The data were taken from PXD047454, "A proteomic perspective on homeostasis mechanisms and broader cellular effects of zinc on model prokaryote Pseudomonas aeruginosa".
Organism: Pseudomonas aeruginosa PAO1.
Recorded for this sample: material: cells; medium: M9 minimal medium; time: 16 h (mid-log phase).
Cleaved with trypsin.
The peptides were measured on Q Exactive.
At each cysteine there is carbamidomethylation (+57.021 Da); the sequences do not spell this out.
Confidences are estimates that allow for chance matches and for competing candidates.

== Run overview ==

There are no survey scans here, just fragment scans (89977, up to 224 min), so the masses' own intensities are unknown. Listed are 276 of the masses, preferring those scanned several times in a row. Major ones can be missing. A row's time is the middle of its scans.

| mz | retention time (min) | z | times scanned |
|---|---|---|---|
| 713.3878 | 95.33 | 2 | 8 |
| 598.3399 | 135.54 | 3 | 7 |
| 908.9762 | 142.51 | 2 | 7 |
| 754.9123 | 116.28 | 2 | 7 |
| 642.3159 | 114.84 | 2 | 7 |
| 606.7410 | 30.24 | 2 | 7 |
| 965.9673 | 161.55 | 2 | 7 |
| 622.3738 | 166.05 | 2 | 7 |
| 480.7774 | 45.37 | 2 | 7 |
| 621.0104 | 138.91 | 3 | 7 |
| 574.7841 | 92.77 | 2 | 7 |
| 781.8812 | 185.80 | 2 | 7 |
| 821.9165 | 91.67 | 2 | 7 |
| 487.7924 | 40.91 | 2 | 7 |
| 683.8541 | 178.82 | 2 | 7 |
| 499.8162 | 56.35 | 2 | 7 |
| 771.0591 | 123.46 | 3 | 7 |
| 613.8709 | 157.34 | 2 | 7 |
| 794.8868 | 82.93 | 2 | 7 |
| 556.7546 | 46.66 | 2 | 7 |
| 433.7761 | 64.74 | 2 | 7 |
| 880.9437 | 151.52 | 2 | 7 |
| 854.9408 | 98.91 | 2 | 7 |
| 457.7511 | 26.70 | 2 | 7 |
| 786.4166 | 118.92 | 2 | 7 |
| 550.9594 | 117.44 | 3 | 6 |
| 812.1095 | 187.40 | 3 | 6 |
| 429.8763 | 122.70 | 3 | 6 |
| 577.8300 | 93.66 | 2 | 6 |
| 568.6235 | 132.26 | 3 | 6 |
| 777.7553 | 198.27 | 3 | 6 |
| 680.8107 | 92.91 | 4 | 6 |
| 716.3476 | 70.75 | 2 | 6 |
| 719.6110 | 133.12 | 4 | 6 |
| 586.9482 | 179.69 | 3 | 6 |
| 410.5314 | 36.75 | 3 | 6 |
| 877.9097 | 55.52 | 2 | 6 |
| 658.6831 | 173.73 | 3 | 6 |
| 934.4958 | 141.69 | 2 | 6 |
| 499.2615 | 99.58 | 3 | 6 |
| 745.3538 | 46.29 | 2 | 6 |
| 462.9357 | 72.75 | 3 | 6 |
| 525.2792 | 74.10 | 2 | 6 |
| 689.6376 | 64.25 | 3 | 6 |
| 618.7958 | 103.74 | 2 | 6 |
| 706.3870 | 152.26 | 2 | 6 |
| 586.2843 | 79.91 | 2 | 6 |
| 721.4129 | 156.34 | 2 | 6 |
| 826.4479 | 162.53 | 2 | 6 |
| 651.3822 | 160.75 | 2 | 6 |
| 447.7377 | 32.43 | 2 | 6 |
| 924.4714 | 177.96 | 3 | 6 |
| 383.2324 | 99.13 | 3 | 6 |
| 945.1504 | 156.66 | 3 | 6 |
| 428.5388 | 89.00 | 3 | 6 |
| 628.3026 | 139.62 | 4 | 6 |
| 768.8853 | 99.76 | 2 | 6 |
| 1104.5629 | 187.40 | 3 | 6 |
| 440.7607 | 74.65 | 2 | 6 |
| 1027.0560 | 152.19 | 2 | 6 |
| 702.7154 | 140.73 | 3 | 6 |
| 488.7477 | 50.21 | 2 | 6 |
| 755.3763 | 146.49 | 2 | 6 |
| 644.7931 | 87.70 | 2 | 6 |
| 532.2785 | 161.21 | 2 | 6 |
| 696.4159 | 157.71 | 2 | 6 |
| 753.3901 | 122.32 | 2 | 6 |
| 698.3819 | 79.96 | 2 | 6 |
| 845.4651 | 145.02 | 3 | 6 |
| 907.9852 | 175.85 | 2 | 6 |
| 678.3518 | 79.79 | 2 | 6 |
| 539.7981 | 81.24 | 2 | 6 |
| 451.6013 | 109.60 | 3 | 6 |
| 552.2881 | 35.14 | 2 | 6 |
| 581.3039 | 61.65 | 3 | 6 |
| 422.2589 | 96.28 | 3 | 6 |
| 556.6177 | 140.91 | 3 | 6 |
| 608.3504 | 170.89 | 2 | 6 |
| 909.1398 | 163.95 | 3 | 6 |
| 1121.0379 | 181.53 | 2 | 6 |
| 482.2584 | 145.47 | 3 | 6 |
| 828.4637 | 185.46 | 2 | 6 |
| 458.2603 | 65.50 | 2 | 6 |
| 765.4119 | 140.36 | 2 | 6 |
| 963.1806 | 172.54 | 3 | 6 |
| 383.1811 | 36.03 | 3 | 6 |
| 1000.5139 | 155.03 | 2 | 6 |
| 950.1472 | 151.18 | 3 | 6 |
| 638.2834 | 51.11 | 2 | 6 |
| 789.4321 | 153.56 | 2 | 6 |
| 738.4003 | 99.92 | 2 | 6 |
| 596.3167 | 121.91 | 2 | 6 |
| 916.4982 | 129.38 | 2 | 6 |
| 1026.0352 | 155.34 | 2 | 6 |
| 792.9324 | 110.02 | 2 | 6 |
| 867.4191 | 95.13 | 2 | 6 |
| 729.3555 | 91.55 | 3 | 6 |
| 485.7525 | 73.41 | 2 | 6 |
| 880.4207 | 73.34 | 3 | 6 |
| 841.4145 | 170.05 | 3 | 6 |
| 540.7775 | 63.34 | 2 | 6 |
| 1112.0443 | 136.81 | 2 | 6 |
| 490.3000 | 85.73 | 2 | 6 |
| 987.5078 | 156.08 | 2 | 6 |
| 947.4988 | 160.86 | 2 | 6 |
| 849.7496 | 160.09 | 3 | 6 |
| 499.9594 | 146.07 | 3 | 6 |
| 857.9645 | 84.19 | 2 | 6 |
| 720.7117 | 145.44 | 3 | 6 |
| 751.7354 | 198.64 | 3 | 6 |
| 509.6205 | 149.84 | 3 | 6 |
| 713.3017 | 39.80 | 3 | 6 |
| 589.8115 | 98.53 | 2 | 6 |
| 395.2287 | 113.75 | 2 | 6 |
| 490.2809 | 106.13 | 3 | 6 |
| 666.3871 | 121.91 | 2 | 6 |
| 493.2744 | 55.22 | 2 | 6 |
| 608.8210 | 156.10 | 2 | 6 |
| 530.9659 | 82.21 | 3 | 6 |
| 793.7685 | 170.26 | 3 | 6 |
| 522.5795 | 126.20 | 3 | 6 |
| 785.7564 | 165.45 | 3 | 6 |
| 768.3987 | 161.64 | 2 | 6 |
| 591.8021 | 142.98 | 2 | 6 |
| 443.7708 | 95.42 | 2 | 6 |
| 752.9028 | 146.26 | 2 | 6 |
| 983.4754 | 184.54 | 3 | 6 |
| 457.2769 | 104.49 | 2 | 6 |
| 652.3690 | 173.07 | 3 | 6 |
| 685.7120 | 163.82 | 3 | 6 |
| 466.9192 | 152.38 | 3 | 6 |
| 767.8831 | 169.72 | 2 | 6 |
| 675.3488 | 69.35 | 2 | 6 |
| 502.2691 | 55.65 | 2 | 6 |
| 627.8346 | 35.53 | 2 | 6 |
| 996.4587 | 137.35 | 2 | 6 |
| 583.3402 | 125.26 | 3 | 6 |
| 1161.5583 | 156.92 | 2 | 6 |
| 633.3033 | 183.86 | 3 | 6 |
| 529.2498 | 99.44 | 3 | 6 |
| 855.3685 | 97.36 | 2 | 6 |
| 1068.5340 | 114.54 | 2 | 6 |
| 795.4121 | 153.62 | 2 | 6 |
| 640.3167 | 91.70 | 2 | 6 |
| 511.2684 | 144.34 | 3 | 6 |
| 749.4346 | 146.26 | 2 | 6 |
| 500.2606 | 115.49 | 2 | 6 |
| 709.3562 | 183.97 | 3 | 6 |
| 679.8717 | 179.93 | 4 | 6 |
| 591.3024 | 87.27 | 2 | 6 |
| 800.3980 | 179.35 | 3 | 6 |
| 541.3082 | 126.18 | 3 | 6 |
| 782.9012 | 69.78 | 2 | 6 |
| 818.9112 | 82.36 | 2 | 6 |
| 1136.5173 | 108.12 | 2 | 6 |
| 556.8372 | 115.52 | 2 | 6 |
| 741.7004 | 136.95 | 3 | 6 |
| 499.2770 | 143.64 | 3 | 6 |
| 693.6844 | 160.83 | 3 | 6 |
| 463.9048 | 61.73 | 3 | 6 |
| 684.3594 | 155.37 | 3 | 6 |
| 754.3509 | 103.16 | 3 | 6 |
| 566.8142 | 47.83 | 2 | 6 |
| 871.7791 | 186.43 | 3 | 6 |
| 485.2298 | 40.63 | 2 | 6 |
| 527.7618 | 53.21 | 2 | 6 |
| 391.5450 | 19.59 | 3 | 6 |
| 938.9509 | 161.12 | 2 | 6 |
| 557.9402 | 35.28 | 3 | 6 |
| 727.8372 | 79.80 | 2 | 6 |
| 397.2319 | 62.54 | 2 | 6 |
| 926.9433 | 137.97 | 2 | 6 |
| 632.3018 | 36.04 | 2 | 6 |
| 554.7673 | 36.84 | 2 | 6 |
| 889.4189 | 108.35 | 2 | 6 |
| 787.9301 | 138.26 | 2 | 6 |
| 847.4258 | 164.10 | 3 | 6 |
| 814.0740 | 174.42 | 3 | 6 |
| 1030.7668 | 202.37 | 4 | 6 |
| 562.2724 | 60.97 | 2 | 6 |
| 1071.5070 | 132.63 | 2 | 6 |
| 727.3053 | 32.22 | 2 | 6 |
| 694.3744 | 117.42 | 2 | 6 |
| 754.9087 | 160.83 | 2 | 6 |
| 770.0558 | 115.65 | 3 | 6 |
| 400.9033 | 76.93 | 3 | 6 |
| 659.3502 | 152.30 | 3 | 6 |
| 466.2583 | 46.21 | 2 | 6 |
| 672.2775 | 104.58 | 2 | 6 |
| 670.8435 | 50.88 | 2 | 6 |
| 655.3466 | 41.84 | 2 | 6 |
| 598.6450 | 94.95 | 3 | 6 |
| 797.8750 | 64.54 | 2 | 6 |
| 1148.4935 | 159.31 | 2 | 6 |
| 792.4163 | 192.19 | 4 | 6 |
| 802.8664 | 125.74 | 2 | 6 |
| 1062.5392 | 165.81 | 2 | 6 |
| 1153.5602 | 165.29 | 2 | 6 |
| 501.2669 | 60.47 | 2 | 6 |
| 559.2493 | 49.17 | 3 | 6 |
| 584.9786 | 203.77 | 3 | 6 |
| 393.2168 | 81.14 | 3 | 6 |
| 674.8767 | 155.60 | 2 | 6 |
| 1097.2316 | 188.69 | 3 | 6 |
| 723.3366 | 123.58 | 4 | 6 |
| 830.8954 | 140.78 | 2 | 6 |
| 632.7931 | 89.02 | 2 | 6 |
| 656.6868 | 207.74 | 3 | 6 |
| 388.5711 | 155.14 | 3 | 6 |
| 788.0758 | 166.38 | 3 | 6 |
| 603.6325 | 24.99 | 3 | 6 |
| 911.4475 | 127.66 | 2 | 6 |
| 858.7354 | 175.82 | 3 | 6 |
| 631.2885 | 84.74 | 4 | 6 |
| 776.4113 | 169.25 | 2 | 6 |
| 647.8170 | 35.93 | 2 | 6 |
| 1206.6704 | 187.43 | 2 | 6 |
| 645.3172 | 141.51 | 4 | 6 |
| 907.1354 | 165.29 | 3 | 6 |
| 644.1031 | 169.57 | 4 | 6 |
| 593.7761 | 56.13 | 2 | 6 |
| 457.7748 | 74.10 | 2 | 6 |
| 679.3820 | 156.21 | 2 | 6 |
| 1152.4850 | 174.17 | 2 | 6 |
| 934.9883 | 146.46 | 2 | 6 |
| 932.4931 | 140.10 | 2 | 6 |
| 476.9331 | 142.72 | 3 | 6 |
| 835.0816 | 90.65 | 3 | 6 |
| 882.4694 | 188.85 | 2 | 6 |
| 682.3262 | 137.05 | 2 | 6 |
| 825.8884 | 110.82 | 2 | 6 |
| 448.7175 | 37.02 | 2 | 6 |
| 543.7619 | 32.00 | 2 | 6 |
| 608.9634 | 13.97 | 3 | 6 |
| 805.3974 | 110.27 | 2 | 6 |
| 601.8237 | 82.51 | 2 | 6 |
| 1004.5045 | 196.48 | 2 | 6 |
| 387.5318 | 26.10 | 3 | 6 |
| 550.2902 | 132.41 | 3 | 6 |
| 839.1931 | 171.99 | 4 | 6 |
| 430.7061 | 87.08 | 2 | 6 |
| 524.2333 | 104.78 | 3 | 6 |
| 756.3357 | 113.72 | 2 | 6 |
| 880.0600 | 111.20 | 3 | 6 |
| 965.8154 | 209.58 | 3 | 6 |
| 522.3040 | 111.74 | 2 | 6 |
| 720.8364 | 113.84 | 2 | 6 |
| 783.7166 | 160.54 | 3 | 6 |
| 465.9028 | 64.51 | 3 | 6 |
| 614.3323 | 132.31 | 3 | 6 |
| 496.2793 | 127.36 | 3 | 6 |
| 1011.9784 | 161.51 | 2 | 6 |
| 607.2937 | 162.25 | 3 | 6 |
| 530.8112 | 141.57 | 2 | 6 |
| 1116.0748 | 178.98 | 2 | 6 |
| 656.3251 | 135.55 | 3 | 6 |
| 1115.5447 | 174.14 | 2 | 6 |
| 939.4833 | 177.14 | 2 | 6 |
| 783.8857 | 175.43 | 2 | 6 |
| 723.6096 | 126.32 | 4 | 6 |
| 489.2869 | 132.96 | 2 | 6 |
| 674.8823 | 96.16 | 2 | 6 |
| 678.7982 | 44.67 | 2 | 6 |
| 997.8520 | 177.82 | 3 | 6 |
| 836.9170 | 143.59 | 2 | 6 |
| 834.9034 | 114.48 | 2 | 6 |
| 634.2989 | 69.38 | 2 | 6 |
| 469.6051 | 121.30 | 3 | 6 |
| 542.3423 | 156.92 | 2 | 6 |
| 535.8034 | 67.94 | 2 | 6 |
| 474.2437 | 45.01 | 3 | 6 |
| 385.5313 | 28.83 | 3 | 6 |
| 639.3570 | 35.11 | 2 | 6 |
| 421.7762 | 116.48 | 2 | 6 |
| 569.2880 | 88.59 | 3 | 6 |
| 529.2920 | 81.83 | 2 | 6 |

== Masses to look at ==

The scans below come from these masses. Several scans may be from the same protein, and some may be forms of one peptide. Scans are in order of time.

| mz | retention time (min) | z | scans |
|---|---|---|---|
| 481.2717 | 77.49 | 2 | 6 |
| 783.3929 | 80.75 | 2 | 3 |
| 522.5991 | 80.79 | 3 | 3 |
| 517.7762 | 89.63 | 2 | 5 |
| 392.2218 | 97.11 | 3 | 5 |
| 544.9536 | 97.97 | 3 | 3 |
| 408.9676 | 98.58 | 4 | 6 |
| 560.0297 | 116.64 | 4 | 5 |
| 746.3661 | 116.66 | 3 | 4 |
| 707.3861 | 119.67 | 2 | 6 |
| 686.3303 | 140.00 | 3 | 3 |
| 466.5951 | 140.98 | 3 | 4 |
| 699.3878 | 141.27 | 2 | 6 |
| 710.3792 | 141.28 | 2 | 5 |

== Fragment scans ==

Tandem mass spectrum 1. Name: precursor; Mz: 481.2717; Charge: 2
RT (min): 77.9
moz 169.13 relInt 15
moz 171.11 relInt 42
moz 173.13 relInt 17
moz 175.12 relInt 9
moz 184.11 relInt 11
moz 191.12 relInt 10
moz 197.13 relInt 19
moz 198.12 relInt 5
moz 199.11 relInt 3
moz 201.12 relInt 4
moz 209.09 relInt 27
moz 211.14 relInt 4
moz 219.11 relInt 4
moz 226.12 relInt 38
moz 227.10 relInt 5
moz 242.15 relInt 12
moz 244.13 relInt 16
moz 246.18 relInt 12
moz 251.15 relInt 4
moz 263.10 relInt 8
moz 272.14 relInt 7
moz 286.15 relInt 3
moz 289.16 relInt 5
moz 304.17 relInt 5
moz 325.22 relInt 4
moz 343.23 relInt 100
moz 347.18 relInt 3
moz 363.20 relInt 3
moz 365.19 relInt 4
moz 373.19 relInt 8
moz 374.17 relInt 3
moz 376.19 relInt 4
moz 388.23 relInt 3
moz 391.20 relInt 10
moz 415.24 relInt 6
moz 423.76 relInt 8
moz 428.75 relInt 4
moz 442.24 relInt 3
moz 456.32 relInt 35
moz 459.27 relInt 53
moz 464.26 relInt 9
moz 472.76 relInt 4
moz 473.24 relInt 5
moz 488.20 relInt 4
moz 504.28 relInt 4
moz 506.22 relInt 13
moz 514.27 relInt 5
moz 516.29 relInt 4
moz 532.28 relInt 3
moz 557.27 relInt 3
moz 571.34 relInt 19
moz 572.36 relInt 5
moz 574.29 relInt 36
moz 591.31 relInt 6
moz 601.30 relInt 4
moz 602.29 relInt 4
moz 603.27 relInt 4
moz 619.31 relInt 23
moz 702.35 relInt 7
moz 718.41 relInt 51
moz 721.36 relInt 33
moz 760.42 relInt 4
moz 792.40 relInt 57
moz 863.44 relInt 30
Putative IDs:
- DKFDIPVK [99%]
Source protein: Pyruvate dehydrogenase E1 component (aceE, Q59637)
Labelled peaks: y2 (246.18), y3 (343.23), y4 (456.32), y5 (571.34), y6 (718.41), y7^2+ (423.76), b2 (244.13), b3 (391.20), b4 (506.22), b5 (619.31), y3-18 (325.22), y7-17^2+ (415.24), b2-18 (226.12), b2-17 (227.10), b3-18 (373.19), b3-17 (374.17), b5-18 (601.30), b5-17 (602.29), a3 (363.20), a5 (591.31), prec-17^2+ (472.76), internal PV-28 (169.13), internal PV (197.13), internal IP (211.14), internal FD (263.10), internal FDI (376.19), internal FDIP (473.24), internal KFDI (504.28)
Apparently also in the isolation window: HLNVFEGEQVNR/3 at m/z 481.24, with y1 (175.12), b2 (251.15), y2 (289.16), b3 (365.19), y3 (388.23), b4 (464.26), y4 (516.29), y6 (702.35)

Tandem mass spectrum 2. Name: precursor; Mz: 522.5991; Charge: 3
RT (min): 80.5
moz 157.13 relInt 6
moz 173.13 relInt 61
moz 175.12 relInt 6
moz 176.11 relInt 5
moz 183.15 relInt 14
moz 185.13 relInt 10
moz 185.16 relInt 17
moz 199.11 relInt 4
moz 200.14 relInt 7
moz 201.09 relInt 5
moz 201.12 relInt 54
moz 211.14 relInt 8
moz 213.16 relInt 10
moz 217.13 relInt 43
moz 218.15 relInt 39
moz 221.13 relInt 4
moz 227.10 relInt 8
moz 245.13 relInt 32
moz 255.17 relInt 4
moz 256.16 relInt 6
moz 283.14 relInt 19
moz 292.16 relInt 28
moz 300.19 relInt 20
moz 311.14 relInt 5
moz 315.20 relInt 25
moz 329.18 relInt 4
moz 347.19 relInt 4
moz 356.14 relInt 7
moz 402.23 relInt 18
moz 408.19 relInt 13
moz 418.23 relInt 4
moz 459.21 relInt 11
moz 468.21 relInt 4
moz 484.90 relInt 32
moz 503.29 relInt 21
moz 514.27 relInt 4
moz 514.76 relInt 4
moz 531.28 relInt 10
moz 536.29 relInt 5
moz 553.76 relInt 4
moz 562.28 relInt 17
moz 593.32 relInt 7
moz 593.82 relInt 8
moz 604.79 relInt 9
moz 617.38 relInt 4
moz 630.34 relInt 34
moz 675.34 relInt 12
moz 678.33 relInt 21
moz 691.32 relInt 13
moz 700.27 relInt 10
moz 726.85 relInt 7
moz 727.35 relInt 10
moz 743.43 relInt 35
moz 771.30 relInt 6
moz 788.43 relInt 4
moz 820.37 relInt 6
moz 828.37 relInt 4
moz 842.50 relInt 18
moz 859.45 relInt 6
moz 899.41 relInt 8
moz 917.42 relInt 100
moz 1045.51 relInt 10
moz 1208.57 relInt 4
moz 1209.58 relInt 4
Putative IDs:
- LPFYKPEEGSAEAK [99%]
Source protein: Pyruvate dehydrogenase E1 component (aceE, Q59637)
Labelled peaks: y2 (218.15), y3 (347.19), y4 (418.23), y6 (562.28), y7 (691.32), y8 (820.37), y9 (917.42), y9^2+ (459.21), y10 (1045.51), y11 (1208.57), y11^2+ (604.79), y12^2+ (678.33), y13^2+ (726.85), y13^3+ (484.90), b2 (211.14), y2-18 (200.14), y2-17 (201.12), y3-18 (329.18), y9-18 (899.41), a2 (183.15), internal PEE (356.14), internal PFY (408.19), internal PFYK (536.29), y13^2+ 13C (727.35), y11 13C (1209.58)

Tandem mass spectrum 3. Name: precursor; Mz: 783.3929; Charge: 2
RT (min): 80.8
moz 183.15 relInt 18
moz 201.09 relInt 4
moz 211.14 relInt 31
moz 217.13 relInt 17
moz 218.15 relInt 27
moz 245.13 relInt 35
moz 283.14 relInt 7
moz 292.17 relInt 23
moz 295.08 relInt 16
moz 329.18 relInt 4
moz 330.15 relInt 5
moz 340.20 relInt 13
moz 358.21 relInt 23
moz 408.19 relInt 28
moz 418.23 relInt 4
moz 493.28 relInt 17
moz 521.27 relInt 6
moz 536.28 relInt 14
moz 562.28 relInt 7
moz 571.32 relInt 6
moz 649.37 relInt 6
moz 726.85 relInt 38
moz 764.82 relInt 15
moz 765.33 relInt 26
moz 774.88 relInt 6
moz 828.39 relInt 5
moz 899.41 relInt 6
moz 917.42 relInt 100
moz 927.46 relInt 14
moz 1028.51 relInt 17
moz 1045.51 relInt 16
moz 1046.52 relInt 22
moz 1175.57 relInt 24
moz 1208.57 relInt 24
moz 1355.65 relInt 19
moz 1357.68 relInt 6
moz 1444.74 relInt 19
Same neutral mass as scan 2, in a different charge state and at about the same time. The peaks in common include scan 2's b2, y2, y4, y6, y9, y10, y11 and y13^2+.
Putative IDs:
- LPFYKPEEGSAEAK [99%]
Source protein: Pyruvate dehydrogenase E1 component (aceE, Q59637)
Labelled peaks: y2 (218.15), y4 (418.23), y6 (562.28), y9 (917.42), y10 (1045.51), y11 (1208.57), y12 (1355.65), y13^2+ (726.85), b2 (211.14), b3 (358.21), b4 (521.27), b5 (649.37), y3-18 (329.18), y9-18 (899.41), b3-18 (340.20), a2 (183.15), a4 (493.28), prec-17^2+ (774.88), internal AE (201.09), internal PF-28 (217.13), internal PF (245.13), internal YK (292.17), internal PFY (408.19), internal PFYK (536.28)

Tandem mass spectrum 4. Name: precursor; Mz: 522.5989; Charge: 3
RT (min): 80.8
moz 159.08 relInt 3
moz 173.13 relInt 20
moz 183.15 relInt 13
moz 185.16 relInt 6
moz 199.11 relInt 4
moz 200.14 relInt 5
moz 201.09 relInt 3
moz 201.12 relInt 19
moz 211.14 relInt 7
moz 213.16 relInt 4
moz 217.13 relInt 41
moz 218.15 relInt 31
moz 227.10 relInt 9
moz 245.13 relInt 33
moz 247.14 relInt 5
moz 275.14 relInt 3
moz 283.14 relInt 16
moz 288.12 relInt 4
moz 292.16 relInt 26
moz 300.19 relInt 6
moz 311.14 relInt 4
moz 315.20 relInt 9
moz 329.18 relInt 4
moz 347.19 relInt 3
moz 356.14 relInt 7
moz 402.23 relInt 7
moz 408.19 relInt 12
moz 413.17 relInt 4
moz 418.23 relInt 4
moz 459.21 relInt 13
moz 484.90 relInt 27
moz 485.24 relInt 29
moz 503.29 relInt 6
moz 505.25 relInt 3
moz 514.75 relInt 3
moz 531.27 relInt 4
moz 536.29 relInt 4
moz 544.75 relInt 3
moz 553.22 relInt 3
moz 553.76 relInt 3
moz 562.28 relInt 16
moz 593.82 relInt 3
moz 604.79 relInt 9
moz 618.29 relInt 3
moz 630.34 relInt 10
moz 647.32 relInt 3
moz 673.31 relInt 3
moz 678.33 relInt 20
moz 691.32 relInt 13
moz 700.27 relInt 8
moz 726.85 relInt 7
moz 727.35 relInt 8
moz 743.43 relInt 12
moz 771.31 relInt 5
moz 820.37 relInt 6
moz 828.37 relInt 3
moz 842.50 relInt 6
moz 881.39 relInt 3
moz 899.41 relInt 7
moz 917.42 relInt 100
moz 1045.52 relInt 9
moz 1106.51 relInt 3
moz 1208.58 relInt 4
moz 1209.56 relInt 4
The same precursor as scan 2 and at about the same time. Recurring here: scan 2's y9, y9^2+, y10, y11, y11^2+, y12^2+, y13^2+ and y13^3+.
Putative IDs:
- LPFYKPEEGSAEAK [99%]
Source protein: Pyruvate dehydrogenase E1 component (aceE, Q59637)
Labelled peaks: y2 (218.15), y3 (347.19), y4 (418.23), y6 (562.28), y7 (691.32), y8 (820.37), y9 (917.42), y9^2+ (459.21), y10 (1045.52), y11 (1208.58), y11^2+ (604.79), y12^2+ (678.33), y13^2+ (726.85), y13^3+ (484.90), b2 (211.14), b9^2+ (531.27), y2-18 (200.14), y2-17 (201.12), y3-18 (329.18), y7-18 (673.31), y9-18 (899.41), y10-17^2+ (514.75), a2 (183.15), internal SA (159.08), internal PE-28 (199.11), internal AE (201.09), internal PF-28 (217.13), internal PE (227.10), internal PF (245.13), internal FY-28 (283.14), internal SAE (288.12), internal YK (292.16), internal FY (311.14), internal PEE (356.14), internal PFY (408.19), internal PEEG (413.17), y13^3+ 13C (485.24), y13^2+ 13C (727.35)

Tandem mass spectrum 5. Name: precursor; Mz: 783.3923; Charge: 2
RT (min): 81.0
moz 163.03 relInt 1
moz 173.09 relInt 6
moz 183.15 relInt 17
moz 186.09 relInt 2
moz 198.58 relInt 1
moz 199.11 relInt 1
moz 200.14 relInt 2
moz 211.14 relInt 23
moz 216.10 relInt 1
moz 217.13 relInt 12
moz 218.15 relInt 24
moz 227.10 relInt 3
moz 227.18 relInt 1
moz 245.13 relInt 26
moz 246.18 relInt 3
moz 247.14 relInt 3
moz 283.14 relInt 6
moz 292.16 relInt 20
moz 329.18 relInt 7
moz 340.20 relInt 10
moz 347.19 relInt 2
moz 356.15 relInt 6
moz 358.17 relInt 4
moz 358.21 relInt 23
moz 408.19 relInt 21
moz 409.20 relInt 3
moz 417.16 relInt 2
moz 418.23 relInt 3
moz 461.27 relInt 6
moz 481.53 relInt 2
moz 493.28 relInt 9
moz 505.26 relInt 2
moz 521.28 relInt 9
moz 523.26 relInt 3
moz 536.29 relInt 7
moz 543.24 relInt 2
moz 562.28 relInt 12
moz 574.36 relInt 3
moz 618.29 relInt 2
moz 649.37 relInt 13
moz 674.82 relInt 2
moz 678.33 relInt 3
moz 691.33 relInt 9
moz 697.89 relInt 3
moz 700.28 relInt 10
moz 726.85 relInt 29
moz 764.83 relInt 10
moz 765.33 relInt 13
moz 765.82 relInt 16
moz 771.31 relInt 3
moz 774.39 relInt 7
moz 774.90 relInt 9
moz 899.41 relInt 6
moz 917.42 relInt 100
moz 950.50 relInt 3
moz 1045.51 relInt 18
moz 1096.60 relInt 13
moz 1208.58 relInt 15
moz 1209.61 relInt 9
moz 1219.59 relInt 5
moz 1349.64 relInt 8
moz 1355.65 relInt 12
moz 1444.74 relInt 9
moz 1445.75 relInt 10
Same precursor as scan 3 and at about the same time. Shared peaks include that scan's y2, y4, y6, y9, y10, y11, y12 and y13^2+.
Putative IDs:
- LPFYKPEEGSAEAK [99%]
Source protein: Pyruvate dehydrogenase E1 component (aceE, Q59637)
Labelled peaks: y2 (218.15), y3 (347.19), y4 (418.23), y5 (505.26), y6 (562.28), y7 (691.33), y9 (917.42), y10 (1045.51), y10^2+ (523.26), y11 (1208.58), y12 (1355.65), y12^2+ (678.33), y13^2+ (726.85), b2 (211.14), b3 (358.21), b4 (521.28), b5 (649.37), b11 (1219.59), b12^2+ (674.82), y2-18 (200.14), y3-18 (329.18), y9-18 (899.41), b3-18 (340.20), a2 (183.15), a4 (493.28), prec-18^2+ (774.39), internal PE-28 (199.11), internal GSA (216.10), internal PF-28 (217.13), internal PE (227.10), internal PF (245.13), internal YK (292.16), internal PEE (356.15), internal PFY (408.19), internal PFYK (536.29), prec-18^2+ 13C (774.90)
Apparently also in the isolation window: ATGQLGQSHLLSQVK/2 at m/z 783.93, with b2 (173.09), y2 (246.18), b4 (358.17), y4 (461.27), y5 (574.36), y10 (1096.60)

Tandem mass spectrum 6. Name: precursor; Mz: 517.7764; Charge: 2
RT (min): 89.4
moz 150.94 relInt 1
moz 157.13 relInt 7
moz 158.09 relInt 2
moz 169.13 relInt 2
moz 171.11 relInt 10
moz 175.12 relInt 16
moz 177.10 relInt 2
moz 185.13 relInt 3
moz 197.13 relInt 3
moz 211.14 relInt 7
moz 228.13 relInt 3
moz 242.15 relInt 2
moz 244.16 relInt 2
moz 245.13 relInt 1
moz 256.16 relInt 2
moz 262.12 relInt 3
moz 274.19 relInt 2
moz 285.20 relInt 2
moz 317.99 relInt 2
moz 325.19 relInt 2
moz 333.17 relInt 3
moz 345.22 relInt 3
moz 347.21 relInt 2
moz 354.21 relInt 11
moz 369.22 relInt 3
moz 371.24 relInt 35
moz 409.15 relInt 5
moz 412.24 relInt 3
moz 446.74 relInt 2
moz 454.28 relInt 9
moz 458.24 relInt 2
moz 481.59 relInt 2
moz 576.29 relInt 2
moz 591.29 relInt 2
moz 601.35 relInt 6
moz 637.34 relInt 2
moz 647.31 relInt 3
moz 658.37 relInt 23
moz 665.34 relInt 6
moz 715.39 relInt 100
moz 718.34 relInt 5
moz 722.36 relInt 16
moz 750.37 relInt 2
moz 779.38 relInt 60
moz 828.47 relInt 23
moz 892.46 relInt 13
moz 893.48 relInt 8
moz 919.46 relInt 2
Putative IDs:
- AALGGFM[+15.9949]PVR [99%]
Source protein: Pyruvate dehydrogenase E1 component (aceE, Q59637)
Labelled peaks: y1 (175.12), y2 (274.19), y3 (371.24), y5 (665.34), y5^2+ (333.17), y6 (722.36), y7 (779.38), y8 (892.46), y8^2+ (446.74), b3 (256.16), y1-17 (158.09), y3-17 (354.21), y4-64 (454.28), y6-64 (658.37), y7-64 (715.39), y8-64 (828.47), internal LGG (228.13), internal ALG (242.15), internal GGF (262.12), internal GGFM[+15.9949] (409.15)

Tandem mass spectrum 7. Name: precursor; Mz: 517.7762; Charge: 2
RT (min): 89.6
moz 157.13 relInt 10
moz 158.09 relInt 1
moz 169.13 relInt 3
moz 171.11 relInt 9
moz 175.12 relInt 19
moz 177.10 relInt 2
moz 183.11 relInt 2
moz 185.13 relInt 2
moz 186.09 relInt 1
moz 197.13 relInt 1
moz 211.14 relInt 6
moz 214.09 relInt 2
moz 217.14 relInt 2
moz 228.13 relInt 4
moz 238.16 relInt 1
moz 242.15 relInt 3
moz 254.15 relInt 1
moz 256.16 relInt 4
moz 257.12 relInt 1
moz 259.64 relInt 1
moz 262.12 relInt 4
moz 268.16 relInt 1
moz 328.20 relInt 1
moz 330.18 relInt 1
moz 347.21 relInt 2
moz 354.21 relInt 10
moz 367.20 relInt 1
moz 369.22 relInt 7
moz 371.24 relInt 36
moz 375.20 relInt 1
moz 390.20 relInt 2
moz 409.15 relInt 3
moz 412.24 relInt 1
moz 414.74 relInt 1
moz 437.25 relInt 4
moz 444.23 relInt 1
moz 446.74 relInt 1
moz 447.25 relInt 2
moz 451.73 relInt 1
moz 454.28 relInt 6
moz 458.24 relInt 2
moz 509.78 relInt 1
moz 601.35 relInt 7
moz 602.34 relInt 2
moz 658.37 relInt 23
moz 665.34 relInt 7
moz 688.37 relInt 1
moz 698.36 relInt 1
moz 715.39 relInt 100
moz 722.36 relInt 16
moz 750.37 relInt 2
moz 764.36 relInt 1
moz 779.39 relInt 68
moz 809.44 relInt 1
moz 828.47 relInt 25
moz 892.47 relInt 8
Same precursor as scan 6 and at about the same time. The peaks in common include that scan's b3, y1, y3, y5, y6, y7, y8 and y8^2+.
Putative IDs:
- AALGGFM[+15.9949]PVR [99%]
Source protein: Pyruvate dehydrogenase E1 component (aceE, Q59637)
Labelled peaks: y1 (175.12), y3 (371.24), y5 (665.34), y6 (722.36), y7 (779.39), y7^2+ (390.20), y8 (892.47), y8^2+ (446.74), b3 (256.16), y1-17 (158.09), y3-17 (354.21), y4-64 (454.28), y5-64 (601.35), y6-64 (658.37), y7-64 (715.39), y8-64 (828.47), y8-64^2+ (414.74), b3-18 (238.16), internal AL-28 (157.13), internal PV-28 (169.13), internal LG (171.11), internal AL (185.13), internal PV (197.13), internal LGG (228.13), internal ALG (242.15), internal GGF (262.12), internal LGGF (375.20), internal GGFM[+15.9949] (409.15)

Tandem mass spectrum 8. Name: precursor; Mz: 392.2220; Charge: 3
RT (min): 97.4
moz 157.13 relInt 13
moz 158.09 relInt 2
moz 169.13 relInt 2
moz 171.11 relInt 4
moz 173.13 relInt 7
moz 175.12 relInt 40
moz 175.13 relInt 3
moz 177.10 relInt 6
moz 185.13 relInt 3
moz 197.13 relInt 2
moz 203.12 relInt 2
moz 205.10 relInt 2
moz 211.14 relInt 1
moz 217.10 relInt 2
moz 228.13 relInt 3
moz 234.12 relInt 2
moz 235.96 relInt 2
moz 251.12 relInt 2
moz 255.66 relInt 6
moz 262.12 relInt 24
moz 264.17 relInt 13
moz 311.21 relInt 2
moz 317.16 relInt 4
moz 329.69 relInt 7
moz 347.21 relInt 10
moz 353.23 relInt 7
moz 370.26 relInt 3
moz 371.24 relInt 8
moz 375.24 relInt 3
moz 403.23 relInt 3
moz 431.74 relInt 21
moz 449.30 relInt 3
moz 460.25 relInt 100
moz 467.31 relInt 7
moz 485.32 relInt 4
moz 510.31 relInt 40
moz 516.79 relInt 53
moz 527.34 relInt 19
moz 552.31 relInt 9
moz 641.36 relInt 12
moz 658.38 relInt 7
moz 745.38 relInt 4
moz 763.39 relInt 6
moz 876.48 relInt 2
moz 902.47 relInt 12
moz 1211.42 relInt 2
Relative to scan 6, this peptide measures about 140.11 Da heavier. The peaks in common include scan 6's y1. Moved by the same mass, divided by the ion's charge: that scan's y5^2+ to 403.23 (y6^2+ here), y8^2+ to 516.79 (y9^2+ here).
Putative IDs:
- AALGGFMPVRR [99%]
Source protein: Pyruvate dehydrogenase E1 component (aceE, Q59637)
Labelled peaks: y1 (175.12), y4 (527.34), y4^2+ (264.17), y5 (658.38), y5^2+ (329.69), y6^2+ (403.23), y7^2+ (431.74), y8^2+ (460.25), y9^2+ (516.79), y10^2+ (552.31), y1-17 (158.09), y4-17 (510.31), y4-17^2+ (255.66), y5-17 (641.36), y8-17 (902.47), internal AL-28 (157.13), internal PV-28 (169.13), internal LG (171.11), internal GF-28 (177.10), internal AL (185.13), internal PV (197.13), internal GF (205.10), internal LGG (228.13), internal GGF (262.12), internal PVR (353.23)

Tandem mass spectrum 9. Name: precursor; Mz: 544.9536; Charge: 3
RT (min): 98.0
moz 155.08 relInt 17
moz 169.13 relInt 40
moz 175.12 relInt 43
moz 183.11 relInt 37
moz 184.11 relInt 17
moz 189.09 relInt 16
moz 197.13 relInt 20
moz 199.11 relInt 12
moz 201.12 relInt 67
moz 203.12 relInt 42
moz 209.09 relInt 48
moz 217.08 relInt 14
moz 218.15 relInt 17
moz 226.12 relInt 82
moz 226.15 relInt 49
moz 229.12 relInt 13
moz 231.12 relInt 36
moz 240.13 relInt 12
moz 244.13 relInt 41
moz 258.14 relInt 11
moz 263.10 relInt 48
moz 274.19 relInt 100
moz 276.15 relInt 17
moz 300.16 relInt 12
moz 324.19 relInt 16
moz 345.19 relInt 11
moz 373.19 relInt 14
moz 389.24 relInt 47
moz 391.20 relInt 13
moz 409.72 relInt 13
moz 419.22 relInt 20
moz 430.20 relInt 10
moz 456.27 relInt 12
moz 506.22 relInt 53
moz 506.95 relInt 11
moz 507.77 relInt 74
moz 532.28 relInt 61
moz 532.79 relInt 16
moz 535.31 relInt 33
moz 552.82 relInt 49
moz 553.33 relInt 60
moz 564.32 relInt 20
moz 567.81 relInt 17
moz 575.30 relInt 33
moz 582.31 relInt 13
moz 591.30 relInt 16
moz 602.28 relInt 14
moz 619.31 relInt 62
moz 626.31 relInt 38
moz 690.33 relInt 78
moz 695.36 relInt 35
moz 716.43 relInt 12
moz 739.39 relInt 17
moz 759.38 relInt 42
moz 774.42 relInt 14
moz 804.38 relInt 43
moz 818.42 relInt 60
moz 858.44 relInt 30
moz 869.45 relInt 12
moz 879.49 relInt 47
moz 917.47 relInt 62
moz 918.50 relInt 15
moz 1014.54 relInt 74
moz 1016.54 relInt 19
Against scan 1, the neutral mass is about 671.31 Da heavier. Shared peaks include scan 1's b2, b3, b4 and b5. Shifted by that mass: that scan's y3 to 1014.54 (y9 here).
Putative IDs:
- DKFDIPVKDADLEK [99%]
Source protein: Pyruvate dehydrogenase E1 component (aceE, Q59637)
Labelled peaks: y2 (276.15), y3 (389.24), y5 (575.30), y6 (690.33), y7 (818.42), y7^2+ (409.72), y9 (1014.54), y9^2+ (507.77), y10^2+ (564.32), y12^2+ (695.36), b2 (244.13), b3 (391.20), b4 (506.22), b5 (619.31), y2-18 (258.14), b2-18 (226.12), b3-18 (373.19), b5-17 (602.28), internal ADL (300.16), internal KDAD (430.20), internal PVKDAD (626.31)

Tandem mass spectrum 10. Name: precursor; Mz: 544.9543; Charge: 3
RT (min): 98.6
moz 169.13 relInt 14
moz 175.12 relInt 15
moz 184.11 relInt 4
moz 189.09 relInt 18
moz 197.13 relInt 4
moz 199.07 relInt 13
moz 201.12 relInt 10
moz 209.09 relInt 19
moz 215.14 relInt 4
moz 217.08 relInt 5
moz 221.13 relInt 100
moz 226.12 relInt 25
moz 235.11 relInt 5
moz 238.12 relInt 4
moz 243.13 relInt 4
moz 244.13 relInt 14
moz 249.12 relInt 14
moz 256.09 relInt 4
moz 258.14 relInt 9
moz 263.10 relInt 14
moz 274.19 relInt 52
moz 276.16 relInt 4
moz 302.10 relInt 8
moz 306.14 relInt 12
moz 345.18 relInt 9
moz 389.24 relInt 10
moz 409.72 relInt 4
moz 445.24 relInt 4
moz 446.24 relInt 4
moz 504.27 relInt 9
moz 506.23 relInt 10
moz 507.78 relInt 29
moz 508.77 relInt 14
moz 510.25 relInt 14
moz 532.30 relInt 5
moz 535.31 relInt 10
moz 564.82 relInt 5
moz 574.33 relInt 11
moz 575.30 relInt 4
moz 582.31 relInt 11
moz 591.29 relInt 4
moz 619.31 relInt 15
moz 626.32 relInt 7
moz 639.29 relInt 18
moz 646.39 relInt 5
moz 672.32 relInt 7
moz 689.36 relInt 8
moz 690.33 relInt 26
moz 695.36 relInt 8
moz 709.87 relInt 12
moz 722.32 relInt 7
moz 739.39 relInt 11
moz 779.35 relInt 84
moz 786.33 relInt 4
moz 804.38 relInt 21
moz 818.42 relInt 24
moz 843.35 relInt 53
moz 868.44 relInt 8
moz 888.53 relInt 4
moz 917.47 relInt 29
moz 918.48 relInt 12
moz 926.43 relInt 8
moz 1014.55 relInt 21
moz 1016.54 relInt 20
The same precursor as scan 9. Recurring here: that scan's y3, y5, y6, y7, y7^2+, y9, y9^2+ and y12^2+.
Putative IDs:
- DKFDIPVKDADLEK [99%]
Source protein: Pyruvate dehydrogenase E1 component (aceE, Q59637)
Labelled peaks: y2 (276.16), y3 (389.24), y4 (504.27), y5 (575.30), y6 (690.33), y7 (818.42), y7^2+ (409.72), y9 (1014.55), y9^2+ (507.78), y12^2+ (695.36), b2 (244.13), b4 (506.23), b5 (619.31), y2-18 (258.14), y6-18 (672.32), b2-18 (226.12), internal DAD (302.10)

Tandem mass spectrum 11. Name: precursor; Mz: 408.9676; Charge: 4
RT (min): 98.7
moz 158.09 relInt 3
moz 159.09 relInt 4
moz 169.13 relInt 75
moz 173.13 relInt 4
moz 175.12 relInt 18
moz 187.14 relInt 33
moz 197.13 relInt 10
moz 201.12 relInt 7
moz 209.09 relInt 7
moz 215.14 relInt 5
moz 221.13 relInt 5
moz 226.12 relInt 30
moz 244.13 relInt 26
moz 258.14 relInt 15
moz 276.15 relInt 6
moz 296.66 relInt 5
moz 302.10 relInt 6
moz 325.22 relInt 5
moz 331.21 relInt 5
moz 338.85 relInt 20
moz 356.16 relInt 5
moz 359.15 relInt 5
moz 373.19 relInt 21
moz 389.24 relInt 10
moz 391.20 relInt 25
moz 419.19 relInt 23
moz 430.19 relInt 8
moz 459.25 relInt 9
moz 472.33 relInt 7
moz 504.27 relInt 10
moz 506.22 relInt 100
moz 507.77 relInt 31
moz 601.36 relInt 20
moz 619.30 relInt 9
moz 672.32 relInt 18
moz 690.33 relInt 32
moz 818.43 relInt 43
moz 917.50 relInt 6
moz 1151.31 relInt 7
Same neutral mass as scan 10, at another charge and at about the same time. Recurring here: scan 10's b4, b5, y2, y3, y4, y6, y7 and y9^2+.
Putative IDs:
- DKFDIPVKDADLEK [99%]
Source protein: Pyruvate dehydrogenase E1 component (aceE, Q59637)
Labelled peaks: y2 (276.15), y3 (389.24), y4 (504.27), y6 (690.33), y7 (818.43), y8 (917.50), y8^2+ (459.25), y9^2+ (507.77), y9^3+ (338.85), b2 (244.13), b3 (391.20), b4 (506.22), b5 (619.30), y2-18 (258.14), y6-18 (672.32), b2-18 (226.12), b3-18 (373.19), internal PV-28 (169.13), internal PV (197.13), internal DAD (302.10), internal PVK (325.22), internal KDAD (430.19)

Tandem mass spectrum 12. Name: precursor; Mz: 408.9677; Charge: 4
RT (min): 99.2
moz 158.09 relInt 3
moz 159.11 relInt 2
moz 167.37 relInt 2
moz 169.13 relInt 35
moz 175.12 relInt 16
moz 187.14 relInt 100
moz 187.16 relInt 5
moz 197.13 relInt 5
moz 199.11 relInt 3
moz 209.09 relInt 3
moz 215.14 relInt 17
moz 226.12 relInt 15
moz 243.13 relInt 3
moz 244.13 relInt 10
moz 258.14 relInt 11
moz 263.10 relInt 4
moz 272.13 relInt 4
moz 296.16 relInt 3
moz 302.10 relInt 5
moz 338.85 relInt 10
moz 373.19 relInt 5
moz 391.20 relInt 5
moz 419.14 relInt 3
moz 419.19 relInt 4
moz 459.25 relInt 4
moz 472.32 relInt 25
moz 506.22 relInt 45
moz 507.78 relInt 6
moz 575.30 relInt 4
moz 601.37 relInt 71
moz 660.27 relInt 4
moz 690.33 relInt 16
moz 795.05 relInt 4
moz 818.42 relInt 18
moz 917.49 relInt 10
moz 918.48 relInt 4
Same precursor as scan 11. Recurring here: scan 11's b3, b4, y6, y7, y8, y8^2+, y9^2+ and y9^3+.
Putative IDs:
- DKFDIPVKDADLEK [99%]
Source protein: Pyruvate dehydrogenase E1 component (aceE, Q59637)
Labelled peaks: y5 (575.30), y6 (690.33), y7 (818.42), y8 (917.49), y8^2+ (459.25), y9^2+ (507.78), y9^3+ (338.85), b2 (244.13), b3 (391.20), b4 (506.22), y2-18 (258.14), b2-18 (226.12), b3-18 (373.19), internal DAD (302.10)

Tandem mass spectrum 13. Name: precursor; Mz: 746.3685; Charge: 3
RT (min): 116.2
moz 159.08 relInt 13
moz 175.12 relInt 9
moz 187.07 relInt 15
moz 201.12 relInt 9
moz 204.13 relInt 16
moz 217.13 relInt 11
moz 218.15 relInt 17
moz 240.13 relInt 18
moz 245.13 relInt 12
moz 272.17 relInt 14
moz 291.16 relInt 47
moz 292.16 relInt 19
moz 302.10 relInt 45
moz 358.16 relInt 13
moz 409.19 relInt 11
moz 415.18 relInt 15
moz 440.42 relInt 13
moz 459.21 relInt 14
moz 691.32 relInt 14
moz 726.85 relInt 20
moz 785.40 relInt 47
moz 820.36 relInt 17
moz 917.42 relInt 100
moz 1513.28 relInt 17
Compared with scan 2, the neutral mass is about 671.31 Da heavier. Recurring here: that scan's y2, y7, y8, y9, y9^2+ and y13^2+.
Putative IDs:
- DADLEKLPFYKPEEGSAEAK [90%]
Source protein: Pyruvate dehydrogenase E1 component (aceE, Q59637)
Labelled peaks: y2 (218.15), y7 (691.32), y8 (820.36), y9 (917.42), y9^2+ (459.21), y13^2+ (726.85), b2 (187.07), b3 (302.10), b4 (415.18), b7 (785.40), y2-17 (201.12), a2 (159.08), internal PF-28 (217.13), internal PF (245.13), internal YK (292.16), internal DLE (358.16)

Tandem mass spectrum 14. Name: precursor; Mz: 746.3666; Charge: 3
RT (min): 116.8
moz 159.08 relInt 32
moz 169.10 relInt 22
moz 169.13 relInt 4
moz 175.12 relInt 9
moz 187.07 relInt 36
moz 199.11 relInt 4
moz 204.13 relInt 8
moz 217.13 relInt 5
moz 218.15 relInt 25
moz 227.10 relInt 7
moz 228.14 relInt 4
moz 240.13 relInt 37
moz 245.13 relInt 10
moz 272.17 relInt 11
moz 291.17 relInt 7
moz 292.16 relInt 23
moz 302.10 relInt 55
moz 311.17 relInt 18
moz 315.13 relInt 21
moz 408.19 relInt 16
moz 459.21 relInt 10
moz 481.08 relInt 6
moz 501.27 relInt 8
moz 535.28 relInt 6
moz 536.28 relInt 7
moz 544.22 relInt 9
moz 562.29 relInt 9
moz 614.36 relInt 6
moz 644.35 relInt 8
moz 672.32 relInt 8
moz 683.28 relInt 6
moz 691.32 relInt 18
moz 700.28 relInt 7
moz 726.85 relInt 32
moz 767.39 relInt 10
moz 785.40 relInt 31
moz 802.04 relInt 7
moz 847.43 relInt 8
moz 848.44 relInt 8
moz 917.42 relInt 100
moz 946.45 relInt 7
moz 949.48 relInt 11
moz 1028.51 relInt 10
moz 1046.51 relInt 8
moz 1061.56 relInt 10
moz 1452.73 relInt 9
Same precursor as scan 13. The peaks in common include that scan's b2, b3, b7, y2, y7, y9, y9^2+ and y13^2+.
Putative IDs:
- DADLEKLPFYKPEEGSAEAK [90%]
Source protein: Pyruvate dehydrogenase E1 component (aceE, Q59637)
Labelled peaks: y2 (218.15), y6 (562.29), y7 (691.32), y9 (917.42), y9^2+ (459.21), y13^2+ (726.85), y15^2+ (847.43), b2 (187.07), b3 (302.10), b5 (544.22), b6 (672.32), b7 (785.40), b7-18 (767.39), a2 (159.08), internal PE-28 (199.11), internal PF-28 (217.13), internal PE (227.10), internal PF (245.13), internal YK (292.16), internal PFY (408.19), internal PFYK (536.28)

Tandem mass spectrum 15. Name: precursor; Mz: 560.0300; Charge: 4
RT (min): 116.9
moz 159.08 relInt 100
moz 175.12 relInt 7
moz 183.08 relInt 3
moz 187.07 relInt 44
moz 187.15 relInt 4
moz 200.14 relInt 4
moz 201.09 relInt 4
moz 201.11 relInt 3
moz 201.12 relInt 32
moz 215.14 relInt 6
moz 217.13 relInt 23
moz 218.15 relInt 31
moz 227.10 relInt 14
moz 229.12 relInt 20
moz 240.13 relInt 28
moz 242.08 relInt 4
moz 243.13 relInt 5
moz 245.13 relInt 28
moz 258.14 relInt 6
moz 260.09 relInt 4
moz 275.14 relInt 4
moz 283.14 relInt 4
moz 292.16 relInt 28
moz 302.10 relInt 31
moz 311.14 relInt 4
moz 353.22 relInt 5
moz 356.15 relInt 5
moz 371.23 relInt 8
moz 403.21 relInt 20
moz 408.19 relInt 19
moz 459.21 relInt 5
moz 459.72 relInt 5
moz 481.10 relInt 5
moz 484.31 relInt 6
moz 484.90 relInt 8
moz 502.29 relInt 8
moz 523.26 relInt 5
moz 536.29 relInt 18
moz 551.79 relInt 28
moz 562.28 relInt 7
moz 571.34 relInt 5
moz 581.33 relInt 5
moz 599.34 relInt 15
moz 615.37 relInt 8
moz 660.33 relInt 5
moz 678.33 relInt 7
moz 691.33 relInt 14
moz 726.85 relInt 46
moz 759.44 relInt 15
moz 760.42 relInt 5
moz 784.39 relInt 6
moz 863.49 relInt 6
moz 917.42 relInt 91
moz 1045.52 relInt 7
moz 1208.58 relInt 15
The same neutral mass as scan 13, in a different charge state. The peaks in common include scan 13's b2, b3, y2, y7, y9, y9^2+ and y13^2+.
Putative IDs:
- DADLEKLPFYKPEEGSAEAK [99%]
Source protein: Pyruvate dehydrogenase E1 component (aceE, Q59637)
Labelled peaks: y2 (218.15), y6 (562.28), y7 (691.33), y9 (917.42), y9^2+ (459.21), y10 (1045.52), y10^2+ (523.26), y11 (1208.58), y12^2+ (678.33), y13^2+ (726.85), y13^3+ (484.90), b2 (187.07), b3 (302.10), y2-18 (200.14), y2-17 (201.12), y4-17^2+ (201.11), a2 (159.08), internal AE-18 (183.08), internal AE (201.09), internal LE-28 (215.14), internal PF-28 (217.13), internal PE (227.10), internal DL (229.12), internal EK-18 (240.13), internal LE (243.13), internal PF (245.13), internal EK (258.14), internal FY-28 (283.14), internal YK (292.16), internal FY (311.14), internal LEK-18 (353.22), internal PEE (356.15), internal LEK (371.23), internal PFY (408.19), internal LEKL (484.31), internal PFYK (536.29)

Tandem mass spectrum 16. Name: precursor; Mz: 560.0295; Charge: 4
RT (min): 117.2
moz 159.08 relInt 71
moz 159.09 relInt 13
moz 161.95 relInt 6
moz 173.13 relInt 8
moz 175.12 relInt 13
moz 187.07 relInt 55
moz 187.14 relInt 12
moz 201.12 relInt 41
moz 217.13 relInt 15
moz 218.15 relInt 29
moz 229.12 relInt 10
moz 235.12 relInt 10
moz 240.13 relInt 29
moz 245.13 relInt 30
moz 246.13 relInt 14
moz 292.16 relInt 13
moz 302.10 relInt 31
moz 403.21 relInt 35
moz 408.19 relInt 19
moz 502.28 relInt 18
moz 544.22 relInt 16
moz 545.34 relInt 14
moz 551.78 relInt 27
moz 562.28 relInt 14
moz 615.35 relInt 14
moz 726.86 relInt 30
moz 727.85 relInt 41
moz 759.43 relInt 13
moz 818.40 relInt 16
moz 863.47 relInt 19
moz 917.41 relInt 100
Same precursor as scan 15 and at about the same time. Recurring here: that scan's b2, b3, y2, y6, y9 and y13^2+.
Putative IDs:
- DADLEKLPFYKPEEGSAEAK [90%]
Source protein: Pyruvate dehydrogenase E1 component (aceE, Q59637)
Labelled peaks: y2 (218.15), y6 (562.28), y9 (917.41), y13^2+ (726.86), b2 (187.07), b3 (302.10), b5 (544.22), y2-17 (201.12), a2 (159.08), internal PF-28 (217.13), internal DL (229.12), internal PF (245.13), internal YK (292.16), internal PFY (408.19)

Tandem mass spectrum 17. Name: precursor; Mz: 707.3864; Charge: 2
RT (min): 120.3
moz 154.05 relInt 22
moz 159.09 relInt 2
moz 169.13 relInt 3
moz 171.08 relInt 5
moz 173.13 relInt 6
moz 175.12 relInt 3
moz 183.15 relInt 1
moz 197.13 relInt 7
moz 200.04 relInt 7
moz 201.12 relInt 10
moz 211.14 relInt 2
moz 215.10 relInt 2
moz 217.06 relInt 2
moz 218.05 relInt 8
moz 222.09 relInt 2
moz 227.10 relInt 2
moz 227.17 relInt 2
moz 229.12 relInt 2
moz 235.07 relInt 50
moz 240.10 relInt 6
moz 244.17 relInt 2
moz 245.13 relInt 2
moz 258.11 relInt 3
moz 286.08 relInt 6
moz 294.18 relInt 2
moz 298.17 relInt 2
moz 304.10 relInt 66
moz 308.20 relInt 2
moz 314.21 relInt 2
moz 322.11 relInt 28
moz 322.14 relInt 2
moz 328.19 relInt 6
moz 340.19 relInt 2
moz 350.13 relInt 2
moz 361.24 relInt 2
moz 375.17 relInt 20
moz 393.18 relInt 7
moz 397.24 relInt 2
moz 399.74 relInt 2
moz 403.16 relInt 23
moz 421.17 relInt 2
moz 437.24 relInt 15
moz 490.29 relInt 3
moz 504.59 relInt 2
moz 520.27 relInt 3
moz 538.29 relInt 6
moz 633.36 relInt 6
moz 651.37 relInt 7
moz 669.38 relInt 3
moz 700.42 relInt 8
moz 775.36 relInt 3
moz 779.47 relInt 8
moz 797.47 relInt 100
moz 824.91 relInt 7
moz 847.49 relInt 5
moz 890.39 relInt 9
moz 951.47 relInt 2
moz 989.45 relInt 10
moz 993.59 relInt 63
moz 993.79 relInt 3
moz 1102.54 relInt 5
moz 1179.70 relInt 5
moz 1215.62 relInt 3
Putative IDs:
- SM[+15.9949]SVPVPPLETLK [99%]
Source protein: Pyruvate dehydrogenase E1 component (aceE, Q59637)
Labelled peaks: y3 (361.24), y4 (490.29), y6 (700.42), y7 (797.47), y9 (993.59), y11 (1179.70), b2 (235.07), b3 (322.11), b4 (421.17), y7-18 (779.47), b2-64 (171.08), b2-18 (217.06), b3-64 (258.11), b3-18 (304.10), b4-18 (403.16), a4 (393.18), internal VP-28 (169.13), internal PL-28 (183.15), internal VP (197.13), internal PL (211.14), internal PVP (294.18), internal PPL (308.20), internal PLE (340.19), internal PPLE (437.24), internal PPLET (538.29), internal PVPPLE (633.36), internal PPLETL (651.37)

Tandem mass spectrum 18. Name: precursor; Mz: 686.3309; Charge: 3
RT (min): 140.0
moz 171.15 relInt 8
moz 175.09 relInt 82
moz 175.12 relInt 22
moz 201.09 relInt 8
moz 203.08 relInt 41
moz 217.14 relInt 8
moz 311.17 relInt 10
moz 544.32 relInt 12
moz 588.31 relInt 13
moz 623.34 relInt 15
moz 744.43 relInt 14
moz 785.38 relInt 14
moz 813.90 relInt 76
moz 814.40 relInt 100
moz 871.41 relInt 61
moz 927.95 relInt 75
Putative IDs:
- AMLDGSGDREISTTMAFVR [90%]
Source protein: Pyruvate dehydrogenase E1 component (aceE, Q59637)
Labelled peaks: y1 (175.12), y5 (623.34), y14^2+ (785.38), y15^2+ (813.90), y16^2+ (871.41), y17^2+ (927.95), b2 (203.08), a2 (175.09), y15^2+ 13C (814.40)

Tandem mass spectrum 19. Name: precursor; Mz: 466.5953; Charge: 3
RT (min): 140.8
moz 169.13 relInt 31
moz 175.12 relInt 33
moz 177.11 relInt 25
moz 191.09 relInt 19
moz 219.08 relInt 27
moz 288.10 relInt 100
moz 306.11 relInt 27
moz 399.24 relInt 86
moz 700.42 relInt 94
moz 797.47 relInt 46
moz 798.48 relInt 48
Relative to scan 17, the neutral mass is about 15.99 Da lighter. Recurring here: that scan's y6 and y7. Moved by the same mass: scan 17's b2 to 219.08, b3 to 306.11.
Putative IDs:
- SMSVPVPPLETLK [90%]
Source protein: Pyruvate dehydrogenase E1 component (aceE, Q59637)
Labelled peaks: y6 (700.42), y7 (797.47), y7^2+ (399.24), b2 (219.08), b3 (306.11), b3-18 (288.10), a2 (191.09)

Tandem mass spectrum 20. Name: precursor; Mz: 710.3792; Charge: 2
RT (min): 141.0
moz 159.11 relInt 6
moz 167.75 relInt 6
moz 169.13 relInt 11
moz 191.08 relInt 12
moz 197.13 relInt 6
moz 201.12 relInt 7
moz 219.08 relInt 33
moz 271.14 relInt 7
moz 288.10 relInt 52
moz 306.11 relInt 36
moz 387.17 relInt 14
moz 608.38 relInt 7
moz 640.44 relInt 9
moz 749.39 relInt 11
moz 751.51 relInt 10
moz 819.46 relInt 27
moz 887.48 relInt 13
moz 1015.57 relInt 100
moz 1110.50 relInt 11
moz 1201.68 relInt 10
Putative IDs:
- SMSVPVPPLETLK with a sodium ion in place of a proton (+21.982 Da); the site is not settled [40%]
- anything else [60%]
Source protein: Pyruvate dehydrogenase E1 component (aceE, Q59637), if the peptide is right
Labelled peaks: y7 (819.46), y9 (1015.57), y11 (1201.68), b2 (219.08), b3 (306.11), b3-18 (288.10), b4-18 (387.17), a2 (191.08), internal VP-28 (169.13), internal VP (197.13)

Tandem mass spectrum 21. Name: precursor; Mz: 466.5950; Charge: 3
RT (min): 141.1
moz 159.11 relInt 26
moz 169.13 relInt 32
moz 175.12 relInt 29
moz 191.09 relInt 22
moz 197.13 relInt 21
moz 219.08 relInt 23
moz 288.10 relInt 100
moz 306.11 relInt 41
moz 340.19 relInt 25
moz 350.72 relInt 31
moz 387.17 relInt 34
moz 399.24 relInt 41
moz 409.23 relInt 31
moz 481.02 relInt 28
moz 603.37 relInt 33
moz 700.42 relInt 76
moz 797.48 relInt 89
Same precursor as scan 19 and at about the same time. Shared peaks include scan 19's b2, b3, y6, y7 and y7^2+.
Putative IDs:
- SMSVPVPPLETLK [90%]
Source protein: Pyruvate dehydrogenase E1 component (aceE, Q59637)
Labelled peaks: y5 (603.37), y6 (700.42), y6^2+ (350.72), y7 (797.48), y7^2+ (399.24), b2 (219.08), b3 (306.11), b3-18 (288.10), b4-18 (387.17), a2 (191.09), internal VP-28 (169.13), internal VP (197.13), internal PLE (340.19)

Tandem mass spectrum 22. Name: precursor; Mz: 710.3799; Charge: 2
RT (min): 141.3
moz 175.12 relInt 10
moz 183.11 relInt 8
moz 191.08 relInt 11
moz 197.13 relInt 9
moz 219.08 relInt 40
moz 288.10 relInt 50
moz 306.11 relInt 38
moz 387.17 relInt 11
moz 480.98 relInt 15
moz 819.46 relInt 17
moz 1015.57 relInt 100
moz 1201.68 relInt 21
Putative IDs:
- SMSVPVPPLETLK with a sodium ion in place of a proton (+21.982 Da) (unlocalised) [40%]
- anything else [60%]
Source protein: Pyruvate dehydrogenase E1 component (aceE, Q59637), if the peptide is right
Labelled peaks: y7 (819.46), y9 (1015.57), y11 (1201.68), b2 (219.08), b3 (306.11), b3-18 (288.10), b4-18 (387.17), a2 (191.08), internal VP (197.13)

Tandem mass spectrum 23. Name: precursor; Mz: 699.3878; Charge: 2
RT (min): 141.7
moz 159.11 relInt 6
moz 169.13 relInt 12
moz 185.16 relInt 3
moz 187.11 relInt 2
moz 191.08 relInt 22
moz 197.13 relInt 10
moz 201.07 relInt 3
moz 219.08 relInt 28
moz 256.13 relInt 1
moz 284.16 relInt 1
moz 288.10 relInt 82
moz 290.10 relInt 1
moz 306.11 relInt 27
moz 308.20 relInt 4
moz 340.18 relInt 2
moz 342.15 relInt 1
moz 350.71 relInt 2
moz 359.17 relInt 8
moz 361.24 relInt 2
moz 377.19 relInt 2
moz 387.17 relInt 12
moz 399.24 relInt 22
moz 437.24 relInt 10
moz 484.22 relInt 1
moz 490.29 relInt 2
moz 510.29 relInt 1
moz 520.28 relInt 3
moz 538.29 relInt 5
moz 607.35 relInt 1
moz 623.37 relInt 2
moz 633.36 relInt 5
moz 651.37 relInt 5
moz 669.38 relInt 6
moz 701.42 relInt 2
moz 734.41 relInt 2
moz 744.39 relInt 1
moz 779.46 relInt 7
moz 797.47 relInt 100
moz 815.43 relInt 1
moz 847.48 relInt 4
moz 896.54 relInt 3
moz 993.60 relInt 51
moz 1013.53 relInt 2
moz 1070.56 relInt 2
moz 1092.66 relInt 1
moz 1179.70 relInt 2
Same neutral mass as scan 21, at another charge. Shared peaks include that scan's b2, b3, y6^2+, y7 and y7^2+.
Putative IDs:
- SMSVPVPPLETLK [99%]
Source protein: Pyruvate dehydrogenase E1 component (aceE, Q59637)
Labelled peaks: y3 (361.24), y4 (490.29), y6^2+ (350.71), y7 (797.47), y7^2+ (399.24), y8 (896.54), y9 (993.60), y10 (1092.66), y11 (1179.70), b2 (219.08), b3 (306.11), y7-18 (779.46), b2-18 (201.07), b3-18 (288.10), b4-18 (387.17), b5-18 (484.22), a2 (191.08), internal SV-28 (159.11), internal VP-28 (169.13), internal SV (187.11), internal VP (197.13), internal SVP (284.16), internal PPL (308.20), internal PLE (340.18), internal PPLE (437.24), internal PPLET (538.29), internal PVPPLE (633.36), internal PPLETL (651.37)

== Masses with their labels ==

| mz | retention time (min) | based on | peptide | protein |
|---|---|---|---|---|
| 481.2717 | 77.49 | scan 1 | DKFDIPVK | aceE |
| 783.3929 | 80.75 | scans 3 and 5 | LPFYKPEEGSAEAK | aceE |
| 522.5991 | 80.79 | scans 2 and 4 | LPFYKPEEGSAEAK | aceE |
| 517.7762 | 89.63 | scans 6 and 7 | AALGGFM[+15.9949]PVR | aceE |
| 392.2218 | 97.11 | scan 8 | AALGGFMPVRR | aceE |
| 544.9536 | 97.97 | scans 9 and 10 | DKFDIPVKDADLEK | aceE |
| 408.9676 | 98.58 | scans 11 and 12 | DKFDIPVKDADLEK | aceE |
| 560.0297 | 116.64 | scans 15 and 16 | DADLEKLPFYKPEEGSAEAK | aceE |
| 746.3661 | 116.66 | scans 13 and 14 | DADLEKLPFYKPEEGSAEAK | aceE |
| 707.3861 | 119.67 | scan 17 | SM[+15.9949]SVPVPPLETLK | aceE |
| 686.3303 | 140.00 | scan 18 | AMLDGSGDREISTTMAFVR | aceE |
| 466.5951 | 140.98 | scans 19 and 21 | SMSVPVPPLETLK | aceE |
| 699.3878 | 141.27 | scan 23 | SMSVPVPPLETLK | aceE |
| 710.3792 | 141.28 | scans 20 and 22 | SMSVPVPPLETLK, carrying a sodium ion in place of a proton (+21.982 Da) at an undetermined site (only a guess) | aceE, if the peptide is right |

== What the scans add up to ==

- Scans 1, 2, 3, 4, 5, 6, 7, 8, 9, 10, 11, 12, 13, 14, 15, 16, 17, 18, 19, 21 and 23: 8 peptides of Pyruvate dehydrogenase E1 component (aceE, Q59637). These scans cover residues 416-443, 450-460 and 463-494 of its 882 residues. Scans 20 and 22 may belong here too.